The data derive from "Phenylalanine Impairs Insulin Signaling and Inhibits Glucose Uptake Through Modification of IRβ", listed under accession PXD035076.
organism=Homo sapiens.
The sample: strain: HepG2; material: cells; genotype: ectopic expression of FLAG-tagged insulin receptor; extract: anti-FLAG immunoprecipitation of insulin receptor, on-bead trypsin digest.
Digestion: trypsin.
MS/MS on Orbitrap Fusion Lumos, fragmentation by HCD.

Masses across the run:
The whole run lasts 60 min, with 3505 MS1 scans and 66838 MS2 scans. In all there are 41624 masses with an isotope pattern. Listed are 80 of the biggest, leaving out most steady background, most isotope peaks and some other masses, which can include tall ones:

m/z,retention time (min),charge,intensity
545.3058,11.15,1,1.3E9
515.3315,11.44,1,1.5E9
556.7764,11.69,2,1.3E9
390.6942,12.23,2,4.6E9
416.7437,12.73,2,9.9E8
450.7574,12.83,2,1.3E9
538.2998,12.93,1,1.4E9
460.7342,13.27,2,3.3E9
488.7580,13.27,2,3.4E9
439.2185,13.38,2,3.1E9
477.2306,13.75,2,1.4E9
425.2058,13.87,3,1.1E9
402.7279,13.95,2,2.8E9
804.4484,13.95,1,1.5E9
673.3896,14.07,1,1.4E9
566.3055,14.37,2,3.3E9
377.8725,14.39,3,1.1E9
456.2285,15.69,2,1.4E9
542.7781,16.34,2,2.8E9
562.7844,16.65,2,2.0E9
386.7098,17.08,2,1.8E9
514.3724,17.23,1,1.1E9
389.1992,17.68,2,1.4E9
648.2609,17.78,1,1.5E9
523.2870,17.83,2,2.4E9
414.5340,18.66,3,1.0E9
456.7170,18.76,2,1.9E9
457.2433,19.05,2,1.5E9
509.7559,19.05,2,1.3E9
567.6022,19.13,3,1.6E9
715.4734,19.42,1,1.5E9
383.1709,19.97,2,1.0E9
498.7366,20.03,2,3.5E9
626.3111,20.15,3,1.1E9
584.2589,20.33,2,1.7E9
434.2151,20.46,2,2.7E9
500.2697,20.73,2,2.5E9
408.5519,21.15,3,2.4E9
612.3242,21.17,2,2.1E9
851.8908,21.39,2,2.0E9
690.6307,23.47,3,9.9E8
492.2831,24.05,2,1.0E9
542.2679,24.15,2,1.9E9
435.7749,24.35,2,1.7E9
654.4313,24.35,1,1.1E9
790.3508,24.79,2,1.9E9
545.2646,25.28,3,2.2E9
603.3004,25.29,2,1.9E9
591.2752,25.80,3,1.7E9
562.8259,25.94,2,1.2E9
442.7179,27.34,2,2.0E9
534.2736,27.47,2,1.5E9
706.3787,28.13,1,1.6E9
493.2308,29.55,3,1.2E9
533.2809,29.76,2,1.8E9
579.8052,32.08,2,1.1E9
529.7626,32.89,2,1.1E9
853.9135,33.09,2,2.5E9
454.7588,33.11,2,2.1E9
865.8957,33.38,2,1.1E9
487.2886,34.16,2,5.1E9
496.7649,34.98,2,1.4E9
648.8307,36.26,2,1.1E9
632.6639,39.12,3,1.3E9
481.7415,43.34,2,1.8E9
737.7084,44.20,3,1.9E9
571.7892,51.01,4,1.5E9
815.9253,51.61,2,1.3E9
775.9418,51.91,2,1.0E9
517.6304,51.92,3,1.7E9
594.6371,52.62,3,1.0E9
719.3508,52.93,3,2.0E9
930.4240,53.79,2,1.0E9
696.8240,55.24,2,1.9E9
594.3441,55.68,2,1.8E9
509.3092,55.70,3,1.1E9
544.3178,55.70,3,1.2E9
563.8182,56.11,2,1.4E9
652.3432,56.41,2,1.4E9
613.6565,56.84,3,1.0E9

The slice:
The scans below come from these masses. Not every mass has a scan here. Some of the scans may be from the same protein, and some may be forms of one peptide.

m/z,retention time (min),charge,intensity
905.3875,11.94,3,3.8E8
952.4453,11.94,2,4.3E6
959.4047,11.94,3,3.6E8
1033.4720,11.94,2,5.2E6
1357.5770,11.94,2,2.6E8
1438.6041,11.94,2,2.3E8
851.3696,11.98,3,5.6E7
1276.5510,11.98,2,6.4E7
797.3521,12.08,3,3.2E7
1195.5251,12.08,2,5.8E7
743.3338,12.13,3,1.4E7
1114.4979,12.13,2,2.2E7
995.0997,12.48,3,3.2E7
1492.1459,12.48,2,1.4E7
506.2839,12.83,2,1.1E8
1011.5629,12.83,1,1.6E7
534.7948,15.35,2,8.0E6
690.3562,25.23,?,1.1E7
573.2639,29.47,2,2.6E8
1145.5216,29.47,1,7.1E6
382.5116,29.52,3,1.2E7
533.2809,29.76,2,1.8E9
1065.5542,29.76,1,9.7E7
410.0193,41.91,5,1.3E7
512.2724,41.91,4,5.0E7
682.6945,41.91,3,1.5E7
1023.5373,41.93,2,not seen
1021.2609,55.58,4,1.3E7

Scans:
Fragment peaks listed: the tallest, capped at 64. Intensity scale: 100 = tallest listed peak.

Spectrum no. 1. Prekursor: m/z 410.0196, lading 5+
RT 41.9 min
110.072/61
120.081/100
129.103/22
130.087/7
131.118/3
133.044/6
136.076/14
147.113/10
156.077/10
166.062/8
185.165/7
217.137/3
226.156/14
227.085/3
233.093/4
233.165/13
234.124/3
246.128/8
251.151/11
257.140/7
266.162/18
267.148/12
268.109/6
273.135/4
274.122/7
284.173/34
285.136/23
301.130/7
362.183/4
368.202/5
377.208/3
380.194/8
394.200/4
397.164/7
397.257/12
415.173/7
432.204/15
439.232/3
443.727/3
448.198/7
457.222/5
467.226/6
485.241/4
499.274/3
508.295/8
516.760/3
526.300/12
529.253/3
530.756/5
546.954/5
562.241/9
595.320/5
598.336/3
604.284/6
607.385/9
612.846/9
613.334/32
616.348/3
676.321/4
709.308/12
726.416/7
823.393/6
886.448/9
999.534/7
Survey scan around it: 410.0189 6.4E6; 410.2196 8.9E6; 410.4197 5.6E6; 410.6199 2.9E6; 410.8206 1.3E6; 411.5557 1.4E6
Rank 1: LFFHYNPKLC[Carbamidomethyl]LSEIHK
P(correct): 0.99
Fragment ions: 147.113 -> y1, 284.173 -> y2, 397.257 -> y3, 526.300 -> y4, 613.334 -> y5, 726.416 -> y6, 886.448 -> y7, 443.727 -> y7++, 999.534 -> y8, 612.846 -> y10++, 546.954 -> y13+++, 129.103 -> y1-H2O, 130.087 -> y1-NH3, 266.162 -> y2-H2O, 267.148 -> y2-NH3, 595.320 -> y5-H2O, 233.165 -> a2, 226.156 -> int PK, 246.128 -> int LC[Carbamidomethyl]-CO, 251.151 -> int IH, 257.140 -> int FH-CO, 273.135 -> int HY-CO, 274.122 -> int LC[Carbamidomethyl], 285.136 -> int FH, 301.130 -> int HY, 362.183 -> int EIH-H2O, 380.194 -> int EIH, 415.173 -> int HYN, 432.204 -> int FFH, 448.198 -> int FHY, 467.226 -> int SEIH, 499.274 -> int PKLC[Carbamidomethyl], 562.241 -> int FHYN, 110.072 -> imm H, 120.081 -> imm F, 133.044 -> imm C(cam), 136.076 -> imm Y

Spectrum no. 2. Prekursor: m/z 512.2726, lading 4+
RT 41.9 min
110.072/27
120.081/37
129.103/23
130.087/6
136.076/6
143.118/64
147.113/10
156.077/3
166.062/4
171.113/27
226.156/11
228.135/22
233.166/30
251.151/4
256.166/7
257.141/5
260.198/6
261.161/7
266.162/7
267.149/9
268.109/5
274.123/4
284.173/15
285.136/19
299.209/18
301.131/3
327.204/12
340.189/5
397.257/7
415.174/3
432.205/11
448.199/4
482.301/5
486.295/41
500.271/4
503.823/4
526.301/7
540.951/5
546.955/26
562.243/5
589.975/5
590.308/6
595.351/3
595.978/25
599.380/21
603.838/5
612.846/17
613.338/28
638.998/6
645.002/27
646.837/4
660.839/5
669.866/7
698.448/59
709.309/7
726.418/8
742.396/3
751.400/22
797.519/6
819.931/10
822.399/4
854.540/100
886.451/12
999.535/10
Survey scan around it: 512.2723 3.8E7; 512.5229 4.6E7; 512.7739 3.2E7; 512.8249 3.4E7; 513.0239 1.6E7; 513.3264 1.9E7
The same neutral mass as scan 1, in a different charge state and at about the same time. Recurring here: scan 1's y3, y4, y5, y6, y7, y8, y10++ and y13+++.
Rank 1: LFFHYNPKLC[Carbamidomethyl]LSEIHK
P(correct): 0.99
Fragment ions: 147.113 -> y1, 284.173 -> y2, 397.257 -> y3, 526.301 -> y4, 613.338 -> y5, 726.418 -> y6, 886.451 -> y7, 999.535 -> y8, 500.271 -> y8++, 612.846 -> y10++, 669.866 -> y11++, 751.400 -> y12++, 819.931 -> y13++, 546.955 -> y13+++, 595.978 -> y14+++, 645.002 -> y15+++, 261.161 -> b2, 822.399 -> b6, 660.839 -> b10++, 129.103 -> y1-H2O, 130.087 -> y1-NH3, 266.162 -> y2-H2O, 267.149 -> y2-NH3, 603.838 -> y10-H2O++, 742.396 -> y12-H2O++, 233.166 -> a2, 226.156 -> int PK, 251.151 -> int IH, 257.141 -> int FH-CO, 274.123 -> int LC[Carbamidomethyl], 285.136 -> int FH, 301.131 -> int HY, 415.174 -> int HYN, 432.205 -> int FFH, 448.199 -> int FHY, 562.243 -> int FHYN, 110.072 -> imm H, 120.081 -> imm F, 136.076 -> imm Y

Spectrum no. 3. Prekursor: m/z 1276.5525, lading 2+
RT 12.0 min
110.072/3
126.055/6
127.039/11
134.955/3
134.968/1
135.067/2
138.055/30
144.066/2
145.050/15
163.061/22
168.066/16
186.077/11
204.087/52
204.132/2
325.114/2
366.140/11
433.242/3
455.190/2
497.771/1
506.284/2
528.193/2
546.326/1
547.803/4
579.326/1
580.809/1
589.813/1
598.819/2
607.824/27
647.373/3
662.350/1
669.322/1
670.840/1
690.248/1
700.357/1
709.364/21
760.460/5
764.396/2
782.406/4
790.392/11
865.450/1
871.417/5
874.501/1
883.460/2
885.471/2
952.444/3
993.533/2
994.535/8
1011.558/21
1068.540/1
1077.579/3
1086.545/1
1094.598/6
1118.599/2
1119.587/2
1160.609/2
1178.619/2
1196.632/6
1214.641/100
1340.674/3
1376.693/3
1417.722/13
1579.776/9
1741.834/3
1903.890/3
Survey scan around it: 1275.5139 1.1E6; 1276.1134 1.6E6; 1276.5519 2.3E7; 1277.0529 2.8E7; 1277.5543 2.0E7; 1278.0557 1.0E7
Rank 1: HN[Glycan:HexNAc2Hex7]LTITQGK
P(correct): 0.90
Fragment ions: 204.132 -> y2, 433.242 -> y4, 546.326 -> y5, 647.373 -> y6, 760.460 -> y7, 874.501 -> y8, 579.326 -> b5, 865.450 -> b8, 138.055 -> HexNAc fragment, 144.066 -> HexNAc fragment, 168.066 -> HexNAc-2H2O, 186.077 -> HexNAc-H2O, 204.087 -> HexNAc, 366.140 -> HexHexNAc, 506.284 -> Y0++, 528.193 -> Hex2HexNAc, 607.824 -> Y1++, 709.364 -> Y2++, 790.392 -> Y3++, 871.417 -> Y4++, 952.444 -> Y5++, 1011.558 -> Y0, 1214.641 -> Y1, 1417.722 -> Y2, 1579.776 -> Y3, 1741.834 -> Y4, 1903.890 -> Y5, 110.072 -> imm H

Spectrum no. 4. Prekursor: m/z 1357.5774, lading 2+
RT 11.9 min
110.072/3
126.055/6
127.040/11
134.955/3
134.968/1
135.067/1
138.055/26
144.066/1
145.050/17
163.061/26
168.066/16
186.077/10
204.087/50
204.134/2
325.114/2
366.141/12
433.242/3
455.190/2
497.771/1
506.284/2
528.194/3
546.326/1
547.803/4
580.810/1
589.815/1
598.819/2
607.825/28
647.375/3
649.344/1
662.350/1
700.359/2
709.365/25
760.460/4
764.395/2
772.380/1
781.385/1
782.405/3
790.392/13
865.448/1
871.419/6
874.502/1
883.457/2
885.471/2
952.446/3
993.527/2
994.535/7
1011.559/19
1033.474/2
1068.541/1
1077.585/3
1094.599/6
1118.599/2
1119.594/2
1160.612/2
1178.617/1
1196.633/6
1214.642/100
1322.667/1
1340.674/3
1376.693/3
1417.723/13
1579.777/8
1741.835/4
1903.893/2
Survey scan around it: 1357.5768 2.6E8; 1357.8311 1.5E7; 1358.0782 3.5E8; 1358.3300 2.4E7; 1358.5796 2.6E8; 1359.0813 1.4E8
Rank 1: HN[Glycan:HexNAc2Hex8]LTITQGK
P(correct): 0.90
Fragment ions: 204.134 -> y2, 433.242 -> y4, 546.326 -> y5, 647.375 -> y6, 760.460 -> y7, 874.502 -> y8, 865.448 -> b8, 138.055 -> HexNAc fragment, 144.066 -> HexNAc fragment, 168.066 -> HexNAc-2H2O, 186.077 -> HexNAc-H2O, 204.087 -> HexNAc, 366.141 -> HexHexNAc, 506.284 -> Y0++, 528.194 -> Hex2HexNAc, 607.825 -> Y1++, 709.365 -> Y2++, 790.392 -> Y3++, 871.419 -> Y4++, 952.446 -> Y5++, 1011.559 -> Y0, 1214.642 -> Y1, 1417.723 -> Y2, 1579.777 -> Y3, 1741.835 -> Y4, 1903.893 -> Y5, 110.072 -> imm H

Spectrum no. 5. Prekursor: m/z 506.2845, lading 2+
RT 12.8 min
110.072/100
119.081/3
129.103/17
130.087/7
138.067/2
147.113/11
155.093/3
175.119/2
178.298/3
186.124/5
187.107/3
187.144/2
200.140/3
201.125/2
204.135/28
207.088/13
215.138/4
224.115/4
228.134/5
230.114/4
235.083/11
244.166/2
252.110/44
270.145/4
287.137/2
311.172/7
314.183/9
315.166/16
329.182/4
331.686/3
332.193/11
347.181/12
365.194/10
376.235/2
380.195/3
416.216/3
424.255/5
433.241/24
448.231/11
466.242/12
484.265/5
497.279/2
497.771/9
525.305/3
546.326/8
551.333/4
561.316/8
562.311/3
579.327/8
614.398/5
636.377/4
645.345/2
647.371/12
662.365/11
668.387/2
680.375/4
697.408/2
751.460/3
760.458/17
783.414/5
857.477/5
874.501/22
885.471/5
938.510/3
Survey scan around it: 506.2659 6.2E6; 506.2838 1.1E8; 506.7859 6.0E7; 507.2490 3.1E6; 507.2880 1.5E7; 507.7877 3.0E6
Rank 1: HNLTITQGK
P(correct): 0.99
Fragment ions: 147.113 -> y1, 204.135 -> y2, 332.193 -> y3, 433.241 -> y4, 546.326 -> y5, 647.371 -> y6, 760.458 -> y7, 874.501 -> y8, 252.110 -> b2, 365.194 -> b3, 466.242 -> b4, 579.327 -> b5, 680.375 -> b6, 129.103 -> y1-H2O, 130.087 -> y1-NH3, 186.124 -> y2-H2O, 187.107 -> y2-NH3, 314.183 -> y3-H2O, 315.166 -> y3-NH3, 416.216 -> y4-NH3, 857.477 -> y8-NH3, 235.083 -> b2-NH3, 347.181 -> b3-H2O, 448.231 -> b4-H2O, 561.316 -> b5-H2O, 662.365 -> b6-H2O, 331.686 -> b6-H2O++, 224.115 -> a2, 551.333 -> a5, 497.279 -> prec-H2O++, 497.771 -> prec-NH3++, 187.144 -> int LT-CO, 200.140 -> int NL-CO, 215.138 -> int LT, 228.134 -> int NL, 230.114 -> int TQ, 287.137 -> int TQG, 311.172 -> int NLT-H2O, 329.182 -> int NLT, 110.072 -> imm H

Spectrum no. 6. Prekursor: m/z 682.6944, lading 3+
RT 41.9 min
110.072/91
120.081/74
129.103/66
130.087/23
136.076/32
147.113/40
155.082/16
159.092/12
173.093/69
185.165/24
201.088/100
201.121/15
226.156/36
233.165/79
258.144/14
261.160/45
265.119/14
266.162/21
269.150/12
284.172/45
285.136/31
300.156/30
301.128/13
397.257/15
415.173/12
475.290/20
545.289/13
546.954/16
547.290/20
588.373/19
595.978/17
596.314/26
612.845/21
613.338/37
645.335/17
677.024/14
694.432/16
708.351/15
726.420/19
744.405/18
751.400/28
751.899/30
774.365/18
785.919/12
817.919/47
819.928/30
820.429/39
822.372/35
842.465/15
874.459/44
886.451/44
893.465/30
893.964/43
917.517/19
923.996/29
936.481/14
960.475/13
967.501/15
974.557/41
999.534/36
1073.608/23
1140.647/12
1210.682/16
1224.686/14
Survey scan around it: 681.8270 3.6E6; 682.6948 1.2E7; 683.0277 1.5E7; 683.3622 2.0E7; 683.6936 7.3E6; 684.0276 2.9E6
The same neutral mass as scan 2, at another charge and at about the same time. The peaks in common include that scan's y6, y7, y8, y10++, y12++, y13++, y13+++ and y14+++.
Rank 1: LFFHYNPKLC[Carbamidomethyl]LSEIHK
P(correct): 0.99
Fragment ions: 147.113 -> y1, 284.172 -> y2, 397.257 -> y3, 613.338 -> y5, 726.420 -> y6, 886.451 -> y7, 999.534 -> y8, 1224.686 -> y10, 612.845 -> y10++, 751.400 -> y12++, 819.928 -> y13++, 546.954 -> y13+++, 893.465 -> y14++, 595.978 -> y14+++, 261.160 -> b2, 545.289 -> b4, 708.351 -> b5, 129.103 -> y1-H2O, 130.087 -> y1-NH3, 266.162 -> y2-H2O, 596.314 -> y5-NH3, 233.165 -> a2, 677.024 -> prec-NH3+++, 226.156 -> int PK, 285.136 -> int FH, 415.173 -> int HYN, 110.072 -> imm H, 120.081 -> imm F, 136.076 -> imm Y, 547.290 -> y13+++ 13C, 751.899 -> y12++ 13C, 820.429 -> y13++ 13C, 893.964 -> y14++ 13C

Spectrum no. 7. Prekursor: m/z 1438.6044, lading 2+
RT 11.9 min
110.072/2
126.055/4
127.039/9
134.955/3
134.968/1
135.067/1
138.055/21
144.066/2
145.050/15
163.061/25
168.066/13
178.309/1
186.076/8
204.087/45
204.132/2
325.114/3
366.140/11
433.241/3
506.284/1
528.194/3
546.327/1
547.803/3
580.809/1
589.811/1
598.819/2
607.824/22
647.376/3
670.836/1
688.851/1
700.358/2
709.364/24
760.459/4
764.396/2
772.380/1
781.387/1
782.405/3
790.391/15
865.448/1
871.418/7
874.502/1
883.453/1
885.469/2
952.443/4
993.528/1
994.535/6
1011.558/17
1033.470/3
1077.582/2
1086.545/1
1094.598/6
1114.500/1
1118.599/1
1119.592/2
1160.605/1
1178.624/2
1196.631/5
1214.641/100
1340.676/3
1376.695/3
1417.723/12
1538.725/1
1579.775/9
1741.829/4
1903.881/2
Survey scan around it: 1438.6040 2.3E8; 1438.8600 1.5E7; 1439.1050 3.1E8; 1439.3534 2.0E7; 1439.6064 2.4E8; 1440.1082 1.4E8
Rank 1: HN[Glycan:HexNAc2Hex9]LTITQGK
P(correct): 0.90
Fragment ions: 204.132 -> y2, 433.241 -> y4, 546.327 -> y5, 647.376 -> y6, 760.459 -> y7, 874.502 -> y8, 865.448 -> b8, 138.055 -> HexNAc fragment, 144.066 -> HexNAc fragment, 168.066 -> HexNAc-2H2O, 186.076 -> HexNAc-H2O, 204.087 -> HexNAc, 366.140 -> HexHexNAc, 506.284 -> Y0++, 528.194 -> Hex2HexNAc, 607.824 -> Y1++, 709.364 -> Y2++, 790.391 -> Y3++, 871.418 -> Y4++, 952.443 -> Y5++, 1011.558 -> Y0, 1214.641 -> Y1, 1417.723 -> Y2, 1579.775 -> Y3, 1741.829 -> Y4, 1903.881 -> Y5, 110.072 -> imm H

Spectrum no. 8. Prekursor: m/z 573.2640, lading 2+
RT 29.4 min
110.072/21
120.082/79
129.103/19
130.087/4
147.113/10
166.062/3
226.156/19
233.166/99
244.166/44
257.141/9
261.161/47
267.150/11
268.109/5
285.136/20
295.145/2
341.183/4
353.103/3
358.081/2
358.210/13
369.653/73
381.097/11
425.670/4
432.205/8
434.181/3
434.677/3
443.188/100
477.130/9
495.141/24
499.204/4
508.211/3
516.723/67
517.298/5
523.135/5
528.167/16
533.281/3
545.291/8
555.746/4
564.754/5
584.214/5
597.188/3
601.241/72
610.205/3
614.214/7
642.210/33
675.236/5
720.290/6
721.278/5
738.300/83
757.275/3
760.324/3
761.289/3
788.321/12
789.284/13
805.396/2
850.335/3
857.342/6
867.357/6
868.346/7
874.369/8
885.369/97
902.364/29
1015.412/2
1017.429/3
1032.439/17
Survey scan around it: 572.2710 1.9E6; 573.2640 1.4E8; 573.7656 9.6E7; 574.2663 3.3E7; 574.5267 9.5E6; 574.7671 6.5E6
Compared with scan 2, this peptide measures about 900.55 Da lighter. Recurring here: scan 2's b2 and y1. Moved by the same mass, divided by the ion's charge: that scan's y13++ to 369.653 (y5++ here).
Rank 1: LFFHY[Phospho]NPK
P(correct): 0.99
Fragment ions: 147.113 -> y1, 244.166 -> y2, 358.210 -> y3, 601.241 -> y4, 738.300 -> y5, 369.653 -> y5++, 885.369 -> y6, 443.188 -> y6++, 1032.439 -> y7, 516.723 -> y7++, 261.161 -> b2, 545.291 -> b4, 788.321 -> b5, 902.364 -> b6, 129.103 -> y1-H2O, 130.087 -> y1-NH3, 226.156 -> y2-H2O, 341.183 -> y3-NH3, 584.214 -> y4-NH3, 721.278 -> y5-NH3, 868.346 -> y6-NH3, 434.677 -> y6-NH3++, 1015.412 -> y7-NH3, 508.211 -> y7-NH3++, 233.166 -> a2, 517.298 -> a4, 760.324 -> a5, 874.369 -> a6, 564.754 -> prec-NH3++, 257.141 -> int FH-CO, 267.150 -> int FF-CO, 285.136 -> int FH, 295.145 -> int FF, 353.103 -> int HY[Phospho]-CO, 358.081 -> int Y[Phospho]N, 381.097 -> int HY[Phospho], 432.205 -> int FFH, 495.141 -> int HY[Phospho]N, 528.167 -> int FHY[Phospho], 642.210 -> int FHY[Phospho]N, 675.236 -> int FFHY[Phospho], 110.072 -> imm H, 120.082 -> imm F

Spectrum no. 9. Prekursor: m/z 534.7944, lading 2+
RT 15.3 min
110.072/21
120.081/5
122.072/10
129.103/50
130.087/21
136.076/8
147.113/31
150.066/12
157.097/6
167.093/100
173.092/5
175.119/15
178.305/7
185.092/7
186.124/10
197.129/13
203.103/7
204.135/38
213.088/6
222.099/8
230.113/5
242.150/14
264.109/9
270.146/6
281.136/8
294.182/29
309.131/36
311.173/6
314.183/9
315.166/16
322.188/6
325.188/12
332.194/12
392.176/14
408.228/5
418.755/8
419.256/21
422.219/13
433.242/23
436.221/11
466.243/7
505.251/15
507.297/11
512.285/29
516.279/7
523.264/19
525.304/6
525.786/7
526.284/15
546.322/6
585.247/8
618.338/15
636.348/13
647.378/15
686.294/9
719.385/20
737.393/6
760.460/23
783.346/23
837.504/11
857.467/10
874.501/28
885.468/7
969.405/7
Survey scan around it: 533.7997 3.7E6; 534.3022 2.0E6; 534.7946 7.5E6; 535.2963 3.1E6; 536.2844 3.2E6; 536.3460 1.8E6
Against scan 5, the neutral mass is about 57.02 Da heavier. Shared peaks include scan 5's y1, y2, y3, y4, y5, y6, y7 and y8. Moved by the same mass: scan 5's b2 to 309.131, b3 to 422.219, b4 to 523.264, b5 to 636.348, b6 to 737.393.
Rank 1: [Carbamidomethyl]-HNLTITQGK
P(correct): 0.60
Next best: H[Carbamidomethyl]NLTITQGK (prob. 0.30)
Fragment ions for the leading candidate: 147.113 -> y1, 204.135 -> y2, 332.194 -> y3, 433.242 -> y4, 546.322 -> y5, 647.378 -> y6, 760.460 -> y7, 874.501 -> y8, 309.131 -> b2, 422.219 -> b3, 523.264 -> b4, 636.348 -> b5, 737.393 -> b6, 129.103 -> y1-H2O, 130.087 -> y1-NH3, 186.124 -> y2-H2O, 314.183 -> y3-H2O, 315.166 -> y3-NH3, 857.467 -> y8-NH3, 505.251 -> b4-H2O, 618.338 -> b5-H2O, 719.385 -> b6-H2O, 167.093 -> a1, 281.136 -> a2, 525.786 -> prec-H2O++, 526.284 -> prec-NH3++, 230.113 -> int TQ, 110.072 -> imm H

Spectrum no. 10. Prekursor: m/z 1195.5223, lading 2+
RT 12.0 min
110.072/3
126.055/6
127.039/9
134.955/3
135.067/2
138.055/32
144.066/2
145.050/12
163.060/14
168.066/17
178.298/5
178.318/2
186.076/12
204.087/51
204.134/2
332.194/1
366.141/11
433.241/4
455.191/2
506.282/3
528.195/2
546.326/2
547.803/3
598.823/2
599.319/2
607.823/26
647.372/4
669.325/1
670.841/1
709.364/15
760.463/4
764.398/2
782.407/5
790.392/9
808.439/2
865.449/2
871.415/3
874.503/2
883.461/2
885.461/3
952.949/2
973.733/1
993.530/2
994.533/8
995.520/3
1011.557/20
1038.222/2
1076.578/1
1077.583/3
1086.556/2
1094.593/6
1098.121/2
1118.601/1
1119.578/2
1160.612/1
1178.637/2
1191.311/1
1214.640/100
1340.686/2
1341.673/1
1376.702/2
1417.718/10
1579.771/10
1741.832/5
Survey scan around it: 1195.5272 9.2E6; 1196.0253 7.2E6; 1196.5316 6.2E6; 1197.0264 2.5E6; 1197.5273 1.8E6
Rank 1: HN[Glycan:HexNAc2Hex6]LTITQGK
P(correct): 0.90
Fragment ions: 204.134 -> y2, 332.194 -> y3, 433.241 -> y4, 546.326 -> y5, 647.372 -> y6, 760.463 -> y7, 874.503 -> y8, 808.439 -> b7, 865.449 -> b8, 138.055 -> HexNAc fragment, 144.066 -> HexNAc fragment, 168.066 -> HexNAc-2H2O, 186.076 -> HexNAc-H2O, 204.087 -> HexNAc, 366.141 -> HexHexNAc, 506.282 -> Y0++, 528.195 -> Hex2HexNAc, 607.823 -> Y1++, 709.364 -> Y2++, 790.392 -> Y3++, 871.415 -> Y4++, 1011.557 -> Y0, 1214.640 -> Y1, 1417.718 -> Y2, 1579.771 -> Y3, 1741.832 -> Y4, 110.072 -> imm H

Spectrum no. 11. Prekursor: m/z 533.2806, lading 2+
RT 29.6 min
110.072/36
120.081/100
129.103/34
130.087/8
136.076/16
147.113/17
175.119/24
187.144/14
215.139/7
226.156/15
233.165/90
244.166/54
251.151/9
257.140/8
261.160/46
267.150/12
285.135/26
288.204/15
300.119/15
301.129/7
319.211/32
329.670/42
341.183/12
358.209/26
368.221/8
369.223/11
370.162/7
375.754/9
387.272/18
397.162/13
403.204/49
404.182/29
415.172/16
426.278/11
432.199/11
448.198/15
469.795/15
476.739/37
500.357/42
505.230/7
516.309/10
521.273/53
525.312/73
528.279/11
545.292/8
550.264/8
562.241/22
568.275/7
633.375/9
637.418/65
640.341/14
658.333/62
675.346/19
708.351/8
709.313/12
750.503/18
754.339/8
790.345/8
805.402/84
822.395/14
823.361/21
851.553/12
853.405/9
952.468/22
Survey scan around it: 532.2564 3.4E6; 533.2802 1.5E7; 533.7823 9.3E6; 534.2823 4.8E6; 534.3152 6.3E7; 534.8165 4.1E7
Relative to scan 8, the neutral mass is about 79.97 Da lighter. Recurring here: that scan's b2, b4, y1, y2 and y3. Shifted by that mass, divided by the ion's charge: that scan's b5 to 708.351, b6 to 822.395, y4 to 521.273, y5 to 658.333, y5++ to 329.670.
Rank 1: LFFHYNPK
P(correct): 0.99
Fragment ions: 147.113 -> y1, 244.166 -> y2, 358.209 -> y3, 521.273 -> y4, 658.333 -> y5, 329.670 -> y5++, 805.402 -> y6, 403.204 -> y6++, 952.468 -> y7, 476.739 -> y7++, 261.160 -> b2, 545.292 -> b4, 708.351 -> b5, 822.395 -> b6, 129.103 -> y1-H2O, 130.087 -> y1-NH3, 226.156 -> y2-H2O, 341.183 -> y3-NH3, 233.165 -> a2, 257.140 -> int FH-CO, 285.135 -> int FH, 301.129 -> int HY, 415.172 -> int HYN, 448.198 -> int FHY, 562.241 -> int FHYN, 110.072 -> imm H, 120.081 -> imm F, 136.076 -> imm Y

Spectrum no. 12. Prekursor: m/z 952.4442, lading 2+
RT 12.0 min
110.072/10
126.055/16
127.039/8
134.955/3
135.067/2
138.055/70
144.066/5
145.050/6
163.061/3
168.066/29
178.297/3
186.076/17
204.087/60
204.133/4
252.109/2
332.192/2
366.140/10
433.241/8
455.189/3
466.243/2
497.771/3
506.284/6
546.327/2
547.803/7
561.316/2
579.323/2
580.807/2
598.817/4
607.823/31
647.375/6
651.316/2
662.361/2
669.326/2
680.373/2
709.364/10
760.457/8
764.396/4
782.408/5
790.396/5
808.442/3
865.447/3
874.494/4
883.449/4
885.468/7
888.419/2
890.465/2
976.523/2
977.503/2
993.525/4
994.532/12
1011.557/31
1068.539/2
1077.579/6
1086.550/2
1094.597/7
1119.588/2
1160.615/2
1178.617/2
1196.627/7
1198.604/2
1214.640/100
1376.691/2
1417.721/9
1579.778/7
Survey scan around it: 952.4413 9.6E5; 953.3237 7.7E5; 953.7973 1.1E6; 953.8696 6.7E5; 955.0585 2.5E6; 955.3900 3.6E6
Rank 1: HN[Glycan:HexNAc2Hex3]LTITQGK
P(correct): 0.90
Fragment ions: 204.133 -> y2, 332.192 -> y3, 433.241 -> y4, 546.327 -> y5, 647.375 -> y6, 760.457 -> y7, 874.494 -> y8, 252.109 -> b2, 466.243 -> b4, 579.323 -> b5, 680.373 -> b6, 808.442 -> b7, 865.447 -> b8, 561.316 -> b5-H2O, 662.361 -> b6-H2O, 138.055 -> HexNAc fragment, 144.066 -> HexNAc fragment, 168.066 -> HexNAc-2H2O, 186.076 -> HexNAc-H2O, 204.087 -> HexNAc, 366.140 -> HexHexNAc, 506.284 -> Y0++, 607.823 -> Y1++, 709.364 -> Y2++, 790.396 -> Y3++, 1011.557 -> Y0, 1214.640 -> Y1, 1417.721 -> Y2, 1579.778 -> Y3, 110.072 -> imm H

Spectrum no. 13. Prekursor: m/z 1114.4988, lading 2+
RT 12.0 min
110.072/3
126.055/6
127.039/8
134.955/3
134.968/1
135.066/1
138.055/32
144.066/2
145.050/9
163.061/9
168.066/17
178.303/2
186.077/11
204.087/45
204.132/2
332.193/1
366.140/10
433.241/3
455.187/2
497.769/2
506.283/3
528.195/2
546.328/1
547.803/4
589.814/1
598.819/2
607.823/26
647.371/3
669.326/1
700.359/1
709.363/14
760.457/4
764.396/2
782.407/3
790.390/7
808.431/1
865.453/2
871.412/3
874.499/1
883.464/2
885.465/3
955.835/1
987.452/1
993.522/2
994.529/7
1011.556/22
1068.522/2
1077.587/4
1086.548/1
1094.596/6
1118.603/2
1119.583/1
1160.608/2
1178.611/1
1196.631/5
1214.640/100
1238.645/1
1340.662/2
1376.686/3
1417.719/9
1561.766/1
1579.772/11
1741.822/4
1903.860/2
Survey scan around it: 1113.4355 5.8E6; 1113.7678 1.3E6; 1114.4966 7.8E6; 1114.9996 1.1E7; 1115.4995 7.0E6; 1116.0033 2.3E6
Rank 1: HN[Glycan:HexNAc2Hex5]LTITQGK
P(correct): 0.90
Fragment ions: 204.132 -> y2, 332.193 -> y3, 433.241 -> y4, 546.328 -> y5, 647.371 -> y6, 760.457 -> y7, 874.499 -> y8, 808.431 -> b7, 865.453 -> b8, 138.055 -> HexNAc fragment, 144.066 -> HexNAc fragment, 168.066 -> HexNAc-2H2O, 186.077 -> HexNAc-H2O, 204.087 -> HexNAc, 366.140 -> HexHexNAc, 506.283 -> Y0++, 528.195 -> Hex2HexNAc, 607.823 -> Y1++, 709.363 -> Y2++, 790.390 -> Y3++, 871.412 -> Y4++, 1011.556 -> Y0, 1214.640 -> Y1, 1417.719 -> Y2, 1579.772 -> Y3, 1741.822 -> Y4, 1903.860 -> Y5, 110.072 -> imm H

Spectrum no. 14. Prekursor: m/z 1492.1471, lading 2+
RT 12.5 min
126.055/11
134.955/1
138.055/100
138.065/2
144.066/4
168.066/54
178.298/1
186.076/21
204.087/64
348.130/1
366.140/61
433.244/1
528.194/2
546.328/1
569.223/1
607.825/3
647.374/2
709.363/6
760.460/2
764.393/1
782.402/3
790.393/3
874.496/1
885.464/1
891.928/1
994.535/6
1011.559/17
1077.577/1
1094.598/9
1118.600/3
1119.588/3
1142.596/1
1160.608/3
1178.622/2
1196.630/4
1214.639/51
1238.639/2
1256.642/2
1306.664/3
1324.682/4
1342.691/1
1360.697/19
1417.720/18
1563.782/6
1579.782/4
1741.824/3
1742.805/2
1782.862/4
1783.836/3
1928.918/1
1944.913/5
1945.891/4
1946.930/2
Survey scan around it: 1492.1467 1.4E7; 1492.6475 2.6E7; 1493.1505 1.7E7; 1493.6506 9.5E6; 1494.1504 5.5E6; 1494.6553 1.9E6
Rank 1: HN[Glycan:HexNAc5Hex5Fuc1]LTITQGK
P(correct): 0.90
Fragment ions: 433.244 -> y4, 546.328 -> y5, 647.374 -> y6, 760.460 -> y7, 874.496 -> y8, 138.055 -> HexNAc fragment, 144.066 -> HexNAc fragment, 168.066 -> HexNAc-2H2O, 186.076 -> HexNAc-H2O, 204.087 -> HexNAc, 366.140 -> HexHexNAc, 528.194 -> Hex2HexNAc, 607.825 -> Y1++, 709.363 -> Y2++, 782.402 -> Y2+Fuc++, 790.393 -> Y3++, 1011.559 -> Y0, 1214.639 -> Y1, 1360.697 -> Y1+Fuc, 1417.720 -> Y2, 1563.782 -> Y2+Fuc, 1579.782 -> Y3, 1741.824 -> Y4

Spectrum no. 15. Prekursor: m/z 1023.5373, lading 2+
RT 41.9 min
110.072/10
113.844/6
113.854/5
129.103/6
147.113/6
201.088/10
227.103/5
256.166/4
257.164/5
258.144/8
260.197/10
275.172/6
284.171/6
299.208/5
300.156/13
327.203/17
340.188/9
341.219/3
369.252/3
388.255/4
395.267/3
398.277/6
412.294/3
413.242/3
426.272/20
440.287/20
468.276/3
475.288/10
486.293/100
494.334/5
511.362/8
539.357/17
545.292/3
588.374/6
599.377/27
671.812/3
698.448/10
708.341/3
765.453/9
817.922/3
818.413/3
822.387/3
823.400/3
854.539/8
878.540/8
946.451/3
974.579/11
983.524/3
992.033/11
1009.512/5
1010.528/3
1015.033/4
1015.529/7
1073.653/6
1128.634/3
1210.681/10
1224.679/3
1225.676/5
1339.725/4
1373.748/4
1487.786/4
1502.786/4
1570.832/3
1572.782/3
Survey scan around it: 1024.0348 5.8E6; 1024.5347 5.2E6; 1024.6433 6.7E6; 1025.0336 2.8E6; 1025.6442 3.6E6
The same neutral mass as scan 2, in a different charge state and at about the same time. Shared peaks include scan 2's b6, y1 and y2.
Rank 1: LFFHYNPKLC[Carbamidomethyl]LSEIHK
P(correct): 0.90
Fragment ions: 147.113 -> y1, 284.171 -> y2, 1224.679 -> y10, 545.292 -> b4, 708.341 -> b5, 822.387 -> b6, 129.103 -> y1-H2O, 1502.786 -> b12-H2O, 1015.033 -> prec-NH3++, 110.072 -> imm H, 1015.529 -> prec-NH3++ 13C

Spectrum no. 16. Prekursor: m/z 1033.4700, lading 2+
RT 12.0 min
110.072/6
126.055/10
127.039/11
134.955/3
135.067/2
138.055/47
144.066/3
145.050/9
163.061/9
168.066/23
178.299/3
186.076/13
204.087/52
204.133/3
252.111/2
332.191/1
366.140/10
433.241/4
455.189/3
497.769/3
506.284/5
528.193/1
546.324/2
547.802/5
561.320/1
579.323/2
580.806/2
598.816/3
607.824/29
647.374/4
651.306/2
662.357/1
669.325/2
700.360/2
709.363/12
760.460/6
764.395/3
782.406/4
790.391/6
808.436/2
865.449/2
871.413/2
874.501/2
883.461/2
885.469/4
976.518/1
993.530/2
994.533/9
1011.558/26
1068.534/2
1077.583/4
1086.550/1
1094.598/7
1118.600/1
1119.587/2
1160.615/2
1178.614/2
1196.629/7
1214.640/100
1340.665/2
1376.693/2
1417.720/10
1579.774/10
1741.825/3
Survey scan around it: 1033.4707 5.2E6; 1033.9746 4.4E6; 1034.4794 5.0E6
Rank 1: HN[Glycan:HexNAc2Hex4]LTITQGK
P(correct): 0.90
Fragment ions: 204.133 -> y2, 332.191 -> y3, 433.241 -> y4, 546.324 -> y5, 647.374 -> y6, 760.460 -> y7, 874.501 -> y8, 252.111 -> b2, 579.323 -> b5, 808.436 -> b7, 865.449 -> b8, 561.320 -> b5-H2O, 662.357 -> b6-H2O, 138.055 -> HexNAc fragment, 144.066 -> HexNAc fragment, 168.066 -> HexNAc-2H2O, 186.076 -> HexNAc-H2O, 204.087 -> HexNAc, 366.140 -> HexHexNAc, 506.284 -> Y0++, 528.193 -> Hex2HexNAc, 607.824 -> Y1++, 709.363 -> Y2++, 790.391 -> Y3++, 871.413 -> Y4++, 1011.558 -> Y0, 1214.640 -> Y1, 1417.720 -> Y2, 1579.774 -> Y3, 1741.825 -> Y4, 110.072 -> imm H

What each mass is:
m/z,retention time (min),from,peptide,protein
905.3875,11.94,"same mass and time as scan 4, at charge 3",HN[Glycan:HexNAc2Hex8]LTITQGK,INSR
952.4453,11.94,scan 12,HN[Glycan:HexNAc2Hex3]LTITQGK,INSR
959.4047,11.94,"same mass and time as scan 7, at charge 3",HN[Glycan:HexNAc2Hex9]LTITQGK,INSR
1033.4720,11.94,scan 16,HN[Glycan:HexNAc2Hex4]LTITQGK,INSR
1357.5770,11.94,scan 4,HN[Glycan:HexNAc2Hex8]LTITQGK,INSR
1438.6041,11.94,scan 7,HN[Glycan:HexNAc2Hex9]LTITQGK,INSR
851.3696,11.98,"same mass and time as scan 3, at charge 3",HN[Glycan:HexNAc2Hex7]LTITQGK,INSR
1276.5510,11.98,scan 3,HN[Glycan:HexNAc2Hex7]LTITQGK,INSR
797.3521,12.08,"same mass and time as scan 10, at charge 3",HN[Glycan:HexNAc2Hex6]LTITQGK,INSR
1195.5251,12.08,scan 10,HN[Glycan:HexNAc2Hex6]LTITQGK,INSR
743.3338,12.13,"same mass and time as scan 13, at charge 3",HN[Glycan:HexNAc2Hex5]LTITQGK,INSR
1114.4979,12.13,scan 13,HN[Glycan:HexNAc2Hex5]LTITQGK,INSR
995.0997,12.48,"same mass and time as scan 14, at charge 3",HN[Glycan:HexNAc5Hex5Fuc1]LTITQGK,INSR
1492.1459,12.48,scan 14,HN[Glycan:HexNAc5Hex5Fuc1]LTITQGK,INSR
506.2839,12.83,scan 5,HNLTITQGK,INSR
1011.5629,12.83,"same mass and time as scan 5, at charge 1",HNLTITQGK,INSR
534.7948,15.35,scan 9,[Carbamidomethyl]-HNLTITQGK (site uncertain),INSR
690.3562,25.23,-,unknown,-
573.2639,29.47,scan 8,LFFHY[Phospho]NPK,INSR
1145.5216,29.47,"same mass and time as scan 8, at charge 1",LFFHY[Phospho]NPK,INSR
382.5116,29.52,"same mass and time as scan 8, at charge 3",LFFHY[Phospho]NPK,INSR
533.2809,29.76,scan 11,LFFHYNPK,INSR
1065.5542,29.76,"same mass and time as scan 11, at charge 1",LFFHYNPK,INSR
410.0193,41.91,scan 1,LFFHYNPKLC[Carbamidomethyl]LSEIHK,INSR
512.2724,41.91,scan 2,LFFHYNPKLC[Carbamidomethyl]LSEIHK,INSR
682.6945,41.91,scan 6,LFFHYNPKLC[Carbamidomethyl]LSEIHK,INSR
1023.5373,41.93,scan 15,LFFHYNPKLC[Carbamidomethyl]LSEIHK,INSR
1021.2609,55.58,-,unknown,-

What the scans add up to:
- Scans 1, 2, 3, 4, 5, 6, 7, 8, 9, 10, 11, 12, 13, 14, 15 and 16: 3 peptides of Insulin receptor (INSR, P06213). These scans cover residues 444-468 of its 1382 residues.